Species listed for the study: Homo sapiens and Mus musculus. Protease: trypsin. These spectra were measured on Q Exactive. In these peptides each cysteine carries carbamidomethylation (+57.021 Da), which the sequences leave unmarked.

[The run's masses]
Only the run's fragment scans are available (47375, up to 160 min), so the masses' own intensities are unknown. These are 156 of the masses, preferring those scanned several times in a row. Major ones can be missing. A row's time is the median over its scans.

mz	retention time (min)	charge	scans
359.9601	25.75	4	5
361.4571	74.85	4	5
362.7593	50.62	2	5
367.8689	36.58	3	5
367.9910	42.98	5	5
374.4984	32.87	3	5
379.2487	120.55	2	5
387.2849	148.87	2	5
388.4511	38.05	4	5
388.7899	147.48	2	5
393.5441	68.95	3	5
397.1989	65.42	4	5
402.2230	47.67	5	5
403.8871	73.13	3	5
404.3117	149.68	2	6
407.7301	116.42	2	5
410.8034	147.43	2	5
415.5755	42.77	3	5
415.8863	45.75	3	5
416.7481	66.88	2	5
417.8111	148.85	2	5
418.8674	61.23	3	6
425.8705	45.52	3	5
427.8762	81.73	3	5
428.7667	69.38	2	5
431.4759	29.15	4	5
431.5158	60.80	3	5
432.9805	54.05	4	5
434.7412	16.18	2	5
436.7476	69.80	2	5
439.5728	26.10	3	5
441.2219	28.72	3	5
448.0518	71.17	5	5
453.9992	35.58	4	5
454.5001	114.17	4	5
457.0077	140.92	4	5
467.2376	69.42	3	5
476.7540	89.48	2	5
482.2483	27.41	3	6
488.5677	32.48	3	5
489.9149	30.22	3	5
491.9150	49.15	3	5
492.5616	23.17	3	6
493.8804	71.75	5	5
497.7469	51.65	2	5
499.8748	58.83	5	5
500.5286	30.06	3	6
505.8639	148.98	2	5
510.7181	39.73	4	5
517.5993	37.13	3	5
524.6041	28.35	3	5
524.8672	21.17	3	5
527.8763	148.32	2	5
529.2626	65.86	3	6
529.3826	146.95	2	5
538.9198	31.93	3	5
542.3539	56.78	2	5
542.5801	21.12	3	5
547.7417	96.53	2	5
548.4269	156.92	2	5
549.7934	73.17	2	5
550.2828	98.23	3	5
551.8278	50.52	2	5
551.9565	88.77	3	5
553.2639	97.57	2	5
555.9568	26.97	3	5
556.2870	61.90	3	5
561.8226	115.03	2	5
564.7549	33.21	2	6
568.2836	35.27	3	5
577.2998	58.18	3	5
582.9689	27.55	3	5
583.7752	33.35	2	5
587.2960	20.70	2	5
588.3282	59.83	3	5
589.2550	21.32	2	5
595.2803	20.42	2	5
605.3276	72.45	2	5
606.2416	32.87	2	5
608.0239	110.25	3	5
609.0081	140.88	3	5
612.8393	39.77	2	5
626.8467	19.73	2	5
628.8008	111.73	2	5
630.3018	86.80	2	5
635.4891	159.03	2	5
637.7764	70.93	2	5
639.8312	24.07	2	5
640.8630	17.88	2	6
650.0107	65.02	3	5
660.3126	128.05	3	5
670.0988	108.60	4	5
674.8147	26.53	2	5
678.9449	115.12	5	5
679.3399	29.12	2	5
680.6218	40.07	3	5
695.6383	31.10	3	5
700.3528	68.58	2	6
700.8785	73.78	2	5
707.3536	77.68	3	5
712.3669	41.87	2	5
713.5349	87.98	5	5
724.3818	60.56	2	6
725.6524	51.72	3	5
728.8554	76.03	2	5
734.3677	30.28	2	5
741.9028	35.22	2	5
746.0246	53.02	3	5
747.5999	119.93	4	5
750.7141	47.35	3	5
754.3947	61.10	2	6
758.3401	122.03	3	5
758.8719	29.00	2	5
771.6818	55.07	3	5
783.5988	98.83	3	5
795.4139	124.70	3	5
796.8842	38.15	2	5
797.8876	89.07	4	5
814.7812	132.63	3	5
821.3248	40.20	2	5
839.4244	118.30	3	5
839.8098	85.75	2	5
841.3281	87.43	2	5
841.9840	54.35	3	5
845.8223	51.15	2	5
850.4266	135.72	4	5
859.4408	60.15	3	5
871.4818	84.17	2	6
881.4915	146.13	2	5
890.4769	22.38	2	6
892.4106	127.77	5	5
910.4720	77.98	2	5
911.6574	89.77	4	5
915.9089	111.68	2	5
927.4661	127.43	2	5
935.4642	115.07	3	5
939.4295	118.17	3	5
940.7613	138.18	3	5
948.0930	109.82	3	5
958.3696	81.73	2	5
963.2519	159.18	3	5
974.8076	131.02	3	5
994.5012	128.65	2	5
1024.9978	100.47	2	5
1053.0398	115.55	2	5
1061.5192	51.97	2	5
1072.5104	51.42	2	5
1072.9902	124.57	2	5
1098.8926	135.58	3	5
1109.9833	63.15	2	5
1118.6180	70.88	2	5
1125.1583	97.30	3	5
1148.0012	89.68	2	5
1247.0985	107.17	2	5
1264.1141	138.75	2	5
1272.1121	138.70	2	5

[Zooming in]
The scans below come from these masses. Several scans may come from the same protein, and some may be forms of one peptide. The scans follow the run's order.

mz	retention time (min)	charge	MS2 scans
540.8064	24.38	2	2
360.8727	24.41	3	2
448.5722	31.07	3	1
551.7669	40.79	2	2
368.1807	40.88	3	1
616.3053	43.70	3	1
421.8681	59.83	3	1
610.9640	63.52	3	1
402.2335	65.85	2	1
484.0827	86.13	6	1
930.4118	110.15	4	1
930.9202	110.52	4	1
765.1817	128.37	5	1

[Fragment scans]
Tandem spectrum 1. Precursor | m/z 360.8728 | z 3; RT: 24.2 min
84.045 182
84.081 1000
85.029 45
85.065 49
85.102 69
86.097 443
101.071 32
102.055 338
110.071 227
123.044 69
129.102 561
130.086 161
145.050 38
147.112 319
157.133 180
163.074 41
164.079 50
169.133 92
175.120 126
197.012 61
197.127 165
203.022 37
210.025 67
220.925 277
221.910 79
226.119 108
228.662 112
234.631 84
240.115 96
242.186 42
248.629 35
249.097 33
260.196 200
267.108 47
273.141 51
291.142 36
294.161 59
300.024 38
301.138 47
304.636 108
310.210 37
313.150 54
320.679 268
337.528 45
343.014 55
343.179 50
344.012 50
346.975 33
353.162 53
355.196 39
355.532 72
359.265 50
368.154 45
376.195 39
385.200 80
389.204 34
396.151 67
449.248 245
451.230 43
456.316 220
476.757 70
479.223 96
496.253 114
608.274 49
Marked peaks: {"immonium E-H2O": 84.045, "immonium K-NH3": 84.081, "immonium L/I": 86.097, "immonium E": 102.055, "immonium H": 110.071, "y1-H2O": 129.102, "y1-NH3": 130.086, "y1": 147.112, "y4++": 228.662, "b4-NH3++": 240.115, "y2-H2O": 242.186, "b4++": 248.629, "y2": 260.196, "b5-NH3++": 304.636, "int. PVI": 310.210, "b5++": 313.150, "b6-NH3++": 353.162, "prec-NH3+++": 355.196, "y3": 359.265, "int. TEH": 368.154, "int. EHE": 396.151, "y4": 456.316, "y8++": 476.757, "b4-NH3": 479.223, "b4": 496.253}
Best match: KTEHEPVIK
Assignment confidence: firm, 99%
Next best: none close
Source protein: Transcription initiation factor TFIID subunit 1 (TAF1, P21675, Homo sapiens)

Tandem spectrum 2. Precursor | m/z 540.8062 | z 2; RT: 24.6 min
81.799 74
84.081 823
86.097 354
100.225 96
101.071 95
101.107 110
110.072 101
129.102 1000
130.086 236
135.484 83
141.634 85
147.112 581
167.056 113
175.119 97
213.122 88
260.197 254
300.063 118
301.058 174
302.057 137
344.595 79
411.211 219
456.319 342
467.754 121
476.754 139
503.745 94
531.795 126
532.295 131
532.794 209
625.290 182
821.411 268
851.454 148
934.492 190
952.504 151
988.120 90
Same neutral mass as scan 1, in a different charge state and at about the same time. The peaks in common include scan 1's y1, y2, y4 and y8++.
Marked peaks: {"immonium K-NH3": 84.081, "immonium L/I": 86.097, "a1": 101.107, "immonium H": 110.072, "y1-H2O": 129.102, "y1-NH3": 130.086, "y1": 147.112, "b2-NH3": 213.122, "y2": 260.197, "b7++": 411.211, "y4": 456.319, "b8++": 467.754, "y8++": 476.754, "prec-H2O++": 531.795, "prec-NH3++": 532.295, "b5": 625.290, "b7": 821.411, "y7": 851.454, "b8": 934.492, "y8": 952.504}
Best match: KTEHEPVIK
Assignment confidence: firm, 98%
Next best: none close
Source protein: Transcription initiation factor TFIID subunit 1 (TAF1, P21675, Homo sapiens)

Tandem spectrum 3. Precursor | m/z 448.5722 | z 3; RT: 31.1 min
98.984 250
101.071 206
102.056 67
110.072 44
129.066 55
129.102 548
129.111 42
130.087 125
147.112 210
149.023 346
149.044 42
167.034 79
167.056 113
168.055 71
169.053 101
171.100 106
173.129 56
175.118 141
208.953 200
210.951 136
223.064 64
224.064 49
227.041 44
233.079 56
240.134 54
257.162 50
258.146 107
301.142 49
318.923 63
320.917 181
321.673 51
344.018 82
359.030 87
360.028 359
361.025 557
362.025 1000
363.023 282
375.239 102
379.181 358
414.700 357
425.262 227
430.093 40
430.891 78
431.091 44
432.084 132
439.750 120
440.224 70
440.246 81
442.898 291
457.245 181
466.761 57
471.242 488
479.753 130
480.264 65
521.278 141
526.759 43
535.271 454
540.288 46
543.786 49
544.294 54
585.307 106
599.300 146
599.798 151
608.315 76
Marked peaks: {"immonium Q": 101.071, "immonium E": 102.056, "y1-H2O": 129.102, "y1-NH3": 130.087, "y1": 147.112, "y2-H2O": 257.162, "y2-NH3": 258.146, "b6++": 379.181, "b7++": 414.700, "prec-NH3+++": 442.898, "b8++": 471.242, "b9-NH3++": 526.759, "b9++": 535.271, "b10++": 599.300, "b10++ 13C": 599.798}
Best match: RRAEEN[Deamidated]ALQQK
Assignment confidence: firm, 98%
Next best: none close
Source protein: Desmoplakin (DSP, P15924, Homo sapiens)

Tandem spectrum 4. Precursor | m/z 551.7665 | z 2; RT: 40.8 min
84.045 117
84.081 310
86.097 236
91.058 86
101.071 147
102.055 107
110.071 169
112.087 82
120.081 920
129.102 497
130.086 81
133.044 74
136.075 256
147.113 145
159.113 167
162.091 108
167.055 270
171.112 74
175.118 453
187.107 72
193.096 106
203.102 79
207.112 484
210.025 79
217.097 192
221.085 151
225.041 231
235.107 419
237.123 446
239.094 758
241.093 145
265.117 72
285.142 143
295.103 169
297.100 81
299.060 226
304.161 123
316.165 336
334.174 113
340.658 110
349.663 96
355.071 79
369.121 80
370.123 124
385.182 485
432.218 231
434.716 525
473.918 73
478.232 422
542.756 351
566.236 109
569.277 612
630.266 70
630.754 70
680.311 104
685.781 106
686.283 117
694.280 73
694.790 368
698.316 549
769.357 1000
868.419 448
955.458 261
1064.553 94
Marked peaks: {"immonium E-H2O": 84.045, "immonium Q": 101.071, "immonium E": 102.055, "immonium H": 110.071, "immonium R-NH3": 112.087, "immonium F": 120.081, "int. SV-CO": 159.113, "int. VA": 171.112, "y1": 175.118, "int. SV": 187.107, "a2": 207.112, "b2-H2O": 217.097, "b2": 235.107, "y4++": 285.142, "y2": 304.161, "b3-H2O": 316.165, "b3": 334.174, "y5-H2O++": 340.658, "y5++": 349.663, "y6++": 385.182, "y3": 432.218, "y7++": 434.716, "y8++": 478.232, "prec-H2O++": 542.756, "y4": 569.277, "y5-H2O": 680.311, "y5": 698.316, "y6": 769.357, "y7": 868.419, "y8": 955.458}
Best match: FSVAEHQER
Assignment confidence: firm, 99%
Next best: none close
Source protein: Transcription initiation factor TFIID subunit 1 (TAF1, P21675, Homo sapiens) (or a close relative)

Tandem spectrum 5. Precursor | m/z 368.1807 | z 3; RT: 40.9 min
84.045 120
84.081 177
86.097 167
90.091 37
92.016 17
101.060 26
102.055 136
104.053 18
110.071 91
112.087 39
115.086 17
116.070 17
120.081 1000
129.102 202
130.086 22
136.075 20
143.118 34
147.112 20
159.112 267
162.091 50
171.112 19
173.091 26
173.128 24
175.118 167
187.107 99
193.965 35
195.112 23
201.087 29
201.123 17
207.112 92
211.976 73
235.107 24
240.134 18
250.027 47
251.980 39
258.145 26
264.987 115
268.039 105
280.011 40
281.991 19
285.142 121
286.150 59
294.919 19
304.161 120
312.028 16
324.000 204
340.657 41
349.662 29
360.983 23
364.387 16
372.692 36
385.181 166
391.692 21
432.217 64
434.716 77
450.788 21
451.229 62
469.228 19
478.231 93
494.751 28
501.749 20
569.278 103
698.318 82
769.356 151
Same neutral mass as scan 4, in a different charge state and at about the same time. The peaks in common include scan 4's y4, y4++, y5, y5++, y6, y6++, y7++ and y8++.
Marked peaks: {"immonium E-H2O": 84.045, "immonium E": 102.055, "immonium H": 110.071, "immonium R-NH3": 112.087, "immonium F": 120.081, "int. VA-CO": 143.118, "int. SV-CO": 159.112, "int. VA": 171.112, "int. AE-CO": 173.091, "y1": 175.118, "int. SV": 187.107, "int. AE": 201.087, "a2": 207.112, "b2": 235.107, "int. SVA-H2O": 240.134, "int. SVA": 258.145, "y4++": 285.142, "y2-H2O": 286.150, "y2": 304.161, "y5-H2O++": 340.657, "y5++": 349.662, "y6++": 385.181, "y3": 432.217, "y7++": 434.716, "y8-H2O++": 469.228, "y8++": 478.231, "y4": 569.278, "y5": 698.318, "y6": 769.356}
Best match: FSVAEHQER
Assignment confidence: firm, 99%
Next best: none close
Source protein: Transcription initiation factor TFIID subunit 1 (TAF1, P21675, Homo sapiens) (or a close relative)

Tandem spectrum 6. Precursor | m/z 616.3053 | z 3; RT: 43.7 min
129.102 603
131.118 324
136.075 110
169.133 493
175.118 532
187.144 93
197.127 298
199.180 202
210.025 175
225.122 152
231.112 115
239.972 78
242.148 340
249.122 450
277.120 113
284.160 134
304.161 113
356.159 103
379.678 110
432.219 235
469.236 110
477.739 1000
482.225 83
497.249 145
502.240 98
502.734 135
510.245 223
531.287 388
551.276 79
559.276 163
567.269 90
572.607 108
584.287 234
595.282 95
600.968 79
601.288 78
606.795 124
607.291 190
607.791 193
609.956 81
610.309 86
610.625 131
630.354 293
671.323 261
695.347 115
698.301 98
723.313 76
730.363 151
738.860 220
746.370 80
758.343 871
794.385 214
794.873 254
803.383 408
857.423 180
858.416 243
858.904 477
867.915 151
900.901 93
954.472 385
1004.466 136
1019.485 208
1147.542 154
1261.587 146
Marked peaks: {"y1": 175.118, "b2-NH3": 225.122, "b2": 242.148, "y2": 304.161, "y3": 432.219, "y8++": 510.245, "y4": 531.287, "prec-H2O+++": 610.309, "prec-NH3+++": 610.625, "y5": 630.354, "y11++": 695.347, "y12++": 738.860, "y13-H2O++": 794.385, "y13-NH3++": 794.873, "y13++": 803.383, "y14-H2O++": 858.416, "y14-NH3++": 858.904, "y8": 1019.485, "y9": 1147.542, "y10": 1261.587}
Best match: IQESKNQCTQVVQER
Assignment confidence: firm, 99%
Next best: none close
Source protein: Desmoplakin (DSP, P15924, Homo sapiens)

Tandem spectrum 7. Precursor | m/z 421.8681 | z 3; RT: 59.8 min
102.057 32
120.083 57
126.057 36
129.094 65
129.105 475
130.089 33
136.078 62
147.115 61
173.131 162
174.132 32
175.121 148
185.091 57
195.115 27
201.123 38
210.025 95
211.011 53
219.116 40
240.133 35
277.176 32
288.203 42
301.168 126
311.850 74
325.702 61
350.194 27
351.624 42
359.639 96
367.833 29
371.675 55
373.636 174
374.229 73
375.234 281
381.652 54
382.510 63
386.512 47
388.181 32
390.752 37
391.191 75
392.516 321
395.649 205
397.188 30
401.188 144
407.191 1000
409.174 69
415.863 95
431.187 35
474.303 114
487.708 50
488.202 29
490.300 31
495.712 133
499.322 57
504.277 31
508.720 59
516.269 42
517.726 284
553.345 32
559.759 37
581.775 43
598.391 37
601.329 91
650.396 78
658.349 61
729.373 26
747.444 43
Marked peaks: {"immonium Y": 136.078, "y1": 175.121, "y2": 288.203, "y6++": 371.675, "y3": 375.234, "b6++": 395.649, "prec-H2O+++": 415.863, "y4": 474.303, "y8-H2O++": 508.720, "y8++": 517.726, "y9++": 581.775}
Best match: TKYETEVSLR with a calcium ion in place of two protons (+37.947 Da); the site is not settled
Assignment confidence: good, 90%
Next best: none close

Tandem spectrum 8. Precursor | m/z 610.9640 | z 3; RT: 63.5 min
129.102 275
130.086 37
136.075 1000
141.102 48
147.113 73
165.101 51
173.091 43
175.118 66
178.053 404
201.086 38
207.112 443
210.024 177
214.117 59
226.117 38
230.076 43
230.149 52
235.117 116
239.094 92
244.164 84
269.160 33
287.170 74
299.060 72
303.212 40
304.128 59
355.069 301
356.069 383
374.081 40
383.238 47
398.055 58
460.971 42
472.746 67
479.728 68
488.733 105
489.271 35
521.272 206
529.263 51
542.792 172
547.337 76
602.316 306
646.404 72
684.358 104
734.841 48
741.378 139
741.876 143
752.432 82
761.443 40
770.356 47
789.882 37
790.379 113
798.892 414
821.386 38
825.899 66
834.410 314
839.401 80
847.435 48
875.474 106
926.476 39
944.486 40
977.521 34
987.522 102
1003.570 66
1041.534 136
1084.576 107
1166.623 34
Marked peaks: {"y1-H2O": 129.102, "y1-NH3": 130.086, "immonium Y": 136.075, "y1": 147.113, "a2": 207.112, "int. N[Deamidated]N": 230.076, "y2": 303.212, "y4": 547.337, "y5": 646.404, "y11++": 684.358, "y12++": 741.378, "y12++ 13C": 741.876, "y13-H2O++": 789.882, "y13-NH3++": 790.379, "y13++": 798.892, "y14-NH3++": 825.899, "y14++": 834.410, "y7": 875.474, "y8": 1003.570, "y9": 1166.623}
Best match: YAN[Deamidated]NSNYKNDVMIRK
Assignment confidence: fair, 75%
Next best: YANN[Deamidated]SNYKNDVMIRK, speculative, 20%
Too few site-determining ions to place the modification firmly.
Source protein: Protein mago nashi homolog 2 (MAGOHB, Q96A72, Homo sapiens) (or a close relative)

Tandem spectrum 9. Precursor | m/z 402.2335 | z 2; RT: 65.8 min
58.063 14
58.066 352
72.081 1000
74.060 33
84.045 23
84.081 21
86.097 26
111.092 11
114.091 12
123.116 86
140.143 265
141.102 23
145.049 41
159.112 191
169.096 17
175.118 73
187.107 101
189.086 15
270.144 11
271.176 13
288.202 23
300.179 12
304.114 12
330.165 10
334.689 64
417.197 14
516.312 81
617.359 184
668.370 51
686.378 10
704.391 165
Marked peaks: {"immonium V": 72.081, "immonium T": 74.060, "immonium L/I": 86.097, "a2": 159.112, "b2-H2O": 169.096, "y1": 175.118, "b2": 187.107, "int. ST": 189.086, "b3-H2O": 270.144, "y2-NH3": 271.176, "y2": 288.202, "y5-H2O++": 300.179, "int. STD": 304.114, "int. TDL": 330.165, "int. STDL": 417.197, "y4": 516.312, "y5": 617.359, "y6-H2O": 686.378, "y6": 704.391}
Best match: VSTDLLR
Assignment confidence: firm, 99%
Next best: none close
Source protein: Serine/threonine-protein phosphatase PGAM5, mitochondrial (PGAM5, Q96HS1, Homo sapiens)

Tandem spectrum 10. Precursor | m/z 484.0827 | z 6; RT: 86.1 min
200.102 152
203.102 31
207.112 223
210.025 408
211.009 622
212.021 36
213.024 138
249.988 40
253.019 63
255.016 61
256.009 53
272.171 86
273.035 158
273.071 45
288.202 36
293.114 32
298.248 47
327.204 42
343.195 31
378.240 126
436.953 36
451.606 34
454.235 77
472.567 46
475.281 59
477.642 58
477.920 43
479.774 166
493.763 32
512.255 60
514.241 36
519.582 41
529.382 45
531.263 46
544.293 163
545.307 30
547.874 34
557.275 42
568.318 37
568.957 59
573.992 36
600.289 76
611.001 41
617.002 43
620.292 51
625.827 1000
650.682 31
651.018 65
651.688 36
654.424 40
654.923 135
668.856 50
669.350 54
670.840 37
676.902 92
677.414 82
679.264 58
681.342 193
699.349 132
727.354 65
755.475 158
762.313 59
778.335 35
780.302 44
Marked peaks: {"y6++": 378.240, "y11+++": 451.606, "y4": 529.382, "y14+++": 573.992, "y15+++": 617.002, "y16+++": 650.682, "y16+++ 13C": 651.018, "y11++": 676.902, "y6": 755.475, "b6": 778.335}
Best match: VYREDDTATEETHPVSWKPEIIKR
Assignment confidence: good, 90%
Next best: none close
Source protein: Pleiotropic regulator 1 (PLRG1, O43660, Homo sapiens)

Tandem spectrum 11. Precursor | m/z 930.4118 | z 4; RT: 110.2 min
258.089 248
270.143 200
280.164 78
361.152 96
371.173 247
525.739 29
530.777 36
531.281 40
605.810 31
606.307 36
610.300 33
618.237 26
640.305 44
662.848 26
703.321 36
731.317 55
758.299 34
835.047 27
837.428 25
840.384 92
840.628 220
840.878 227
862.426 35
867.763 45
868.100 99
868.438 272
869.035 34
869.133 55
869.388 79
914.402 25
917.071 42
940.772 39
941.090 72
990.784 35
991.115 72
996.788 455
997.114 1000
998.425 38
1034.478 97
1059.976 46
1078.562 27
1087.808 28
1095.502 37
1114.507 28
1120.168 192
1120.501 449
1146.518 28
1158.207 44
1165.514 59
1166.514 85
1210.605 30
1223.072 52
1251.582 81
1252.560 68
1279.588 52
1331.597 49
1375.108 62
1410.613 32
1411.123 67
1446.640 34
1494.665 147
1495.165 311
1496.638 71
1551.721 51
Marked peaks: {"b3": 361.152, "int. CLP": 371.173, "int. PCLPAA": 610.300, "b5": 618.237, "y11++": 640.305, "a6": 703.321, "b6": 731.317, "y31++++": 840.384, "y31++++ 13C": 840.628, "y31++++ 13C2": 840.878, "b17++": 869.388, "y25+++": 917.071, "y28+++": 996.788, "y28+++ 13C": 997.114, "y29+++": 1034.478, "y18++": 1059.976, "y30+++": 1087.808, "y19++": 1095.502, "y31+++": 1120.168, "y31+++ 13C": 1120.501, "y10-NH3": 1165.514, "y10-NH3 13C": 1166.514, "y22++": 1223.072, "y23++": 1251.582, "y11": 1279.588, "y24++": 1331.597, "y25++": 1375.108, "y26++": 1410.613, "y26++ 13C": 1411.123, "b27-NH3++": 1446.640, "y28++": 1494.665, "y28++ 13C": 1495.165}
Best match: SCLPCLPAASCGPGTAHTTCSPRPICVSCPGSRF
Assignment confidence: good, 90%
Next best: none close

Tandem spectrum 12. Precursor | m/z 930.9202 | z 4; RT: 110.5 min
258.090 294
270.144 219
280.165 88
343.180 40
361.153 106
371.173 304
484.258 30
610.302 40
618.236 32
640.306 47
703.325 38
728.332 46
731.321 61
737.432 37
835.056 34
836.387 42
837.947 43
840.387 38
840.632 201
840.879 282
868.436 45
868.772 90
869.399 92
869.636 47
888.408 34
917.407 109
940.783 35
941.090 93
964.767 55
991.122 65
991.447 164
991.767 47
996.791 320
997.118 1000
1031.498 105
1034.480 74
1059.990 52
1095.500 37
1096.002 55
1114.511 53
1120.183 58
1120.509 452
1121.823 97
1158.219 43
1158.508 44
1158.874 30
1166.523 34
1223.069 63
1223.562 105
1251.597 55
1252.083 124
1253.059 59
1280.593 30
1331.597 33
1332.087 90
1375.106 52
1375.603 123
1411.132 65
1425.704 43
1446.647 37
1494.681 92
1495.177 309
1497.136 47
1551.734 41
Marked peaks: {"b3": 361.153, "b5": 618.236, "y11++": 640.306, "a6": 703.325, "b6": 731.321, "y31++++": 840.387, "y31++++ 13C": 840.632, "y31++++ 13C2": 840.879, "y17++": 991.447, "y28+++": 996.791, "y28+++ 13C": 997.118, "y29+++": 1034.480, "y18++": 1059.990, "y19++": 1095.500, "y19++ 13C": 1096.002, "y31+++": 1120.183, "y31+++ 13C": 1120.509, "y22++": 1223.069, "y22++ 13C": 1223.562, "y23++": 1251.597, "y24++": 1331.597, "y25++": 1375.106, "y25++ 13C": 1375.603, "b27-NH3++": 1446.647, "y28++": 1494.681, "y28++ 13C": 1495.177}
Best match: SCLPCLPAASCGPGTAHTTCSPRPICVSCPGSRF as its M+2 isotope
Assignment confidence: good, 90%
Next best: none close

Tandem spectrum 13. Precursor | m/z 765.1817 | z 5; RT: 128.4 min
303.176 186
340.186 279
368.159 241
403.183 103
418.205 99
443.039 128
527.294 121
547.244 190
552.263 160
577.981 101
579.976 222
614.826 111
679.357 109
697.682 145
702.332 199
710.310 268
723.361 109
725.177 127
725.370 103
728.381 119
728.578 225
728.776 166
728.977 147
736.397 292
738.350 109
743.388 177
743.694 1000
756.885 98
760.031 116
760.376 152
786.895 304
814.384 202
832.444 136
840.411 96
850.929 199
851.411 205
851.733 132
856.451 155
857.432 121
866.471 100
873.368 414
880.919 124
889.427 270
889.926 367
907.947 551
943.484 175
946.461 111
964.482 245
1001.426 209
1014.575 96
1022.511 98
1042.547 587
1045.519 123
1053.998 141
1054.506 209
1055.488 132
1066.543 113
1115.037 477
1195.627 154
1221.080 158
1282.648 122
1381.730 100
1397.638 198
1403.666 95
Marked peaks: {"y3": 303.176, "int. PIE": 340.186, "b4": 403.183, "y4": 418.205, "y5": 547.244, "int. PIEPD": 552.263, "y6": 710.310, "y19+++": 743.694, "y21+++": 814.384, "y7": 873.368, "y8": 1001.426, "b10": 1042.547, "y19++": 1115.037, "y21++": 1221.080, "b13": 1381.730, "y12": 1397.638}
Best match: VSTDLLREGAPIEPDPPVSHWKPEAVQYYEDGAR
Assignment confidence: good, 90%
Next best: none close
Source protein: Serine/threonine-protein phosphatase PGAM5, mitochondrial (PGAM5, Q96HS1, Homo sapiens)

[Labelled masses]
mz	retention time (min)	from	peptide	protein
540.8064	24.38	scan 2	KTEHEPVIK	TAF1
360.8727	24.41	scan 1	KTEHEPVIK	TAF1
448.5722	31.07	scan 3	RRAEEN[Deamidated]ALQQK	DSP
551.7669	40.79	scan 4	FSVAEHQER	TAF1 (or a close relative)
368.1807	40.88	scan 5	FSVAEHQER	TAF1 (or a close relative)
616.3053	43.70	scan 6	IQESKNQCTQVVQER	DSP
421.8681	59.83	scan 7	TKYETEVSLR, carrying a calcium ion in place of two protons (+37.947 Da) at an undetermined site	-
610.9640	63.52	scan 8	YAN[Deamidated]NSNYKNDVMIRK (site uncertain)	MAGOHB (or a close relative)
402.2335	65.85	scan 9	VSTDLLR	PGAM5
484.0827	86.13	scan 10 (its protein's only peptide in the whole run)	VYREDDTATEETHPVSWKPEIIKR	PLRG1 (rests on one peptide)
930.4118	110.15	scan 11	SCLPCLPAASCGPGTAHTTCSPRPICVSCPGSRF	-
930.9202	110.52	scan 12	SCLPCLPAASCGPGTAHTTCSPRPICVSCPGSRF as its M+2 isotope	-
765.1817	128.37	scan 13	VSTDLLREGAPIEPDPPVSHWKPEAVQYYEDGAR	PGAM5

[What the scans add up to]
- Scans 1, 2, 4 and 5: 2 peptides of Transcription initiation factor TFIID subunit 1 (TAF1, P21675, Homo sapiens). These scans cover residues 391-399 and 1074-1082 of its 1893 residues. 1 of the peptides could also come from a close relative.
- Scans 3 and 6: 2 peptides of Desmoplakin (DSP, P15924, Homo sapiens). These scans cover residues 1268-1278 and 1798-1812 of its 2871 residues.
- Scans 9 and 13: 2 peptides of Serine/threonine-protein phosphatase PGAM5, mitochondrial (PGAM5, Q96HS1, Homo sapiens). These scans cover residues 170-203 of its 289 residues.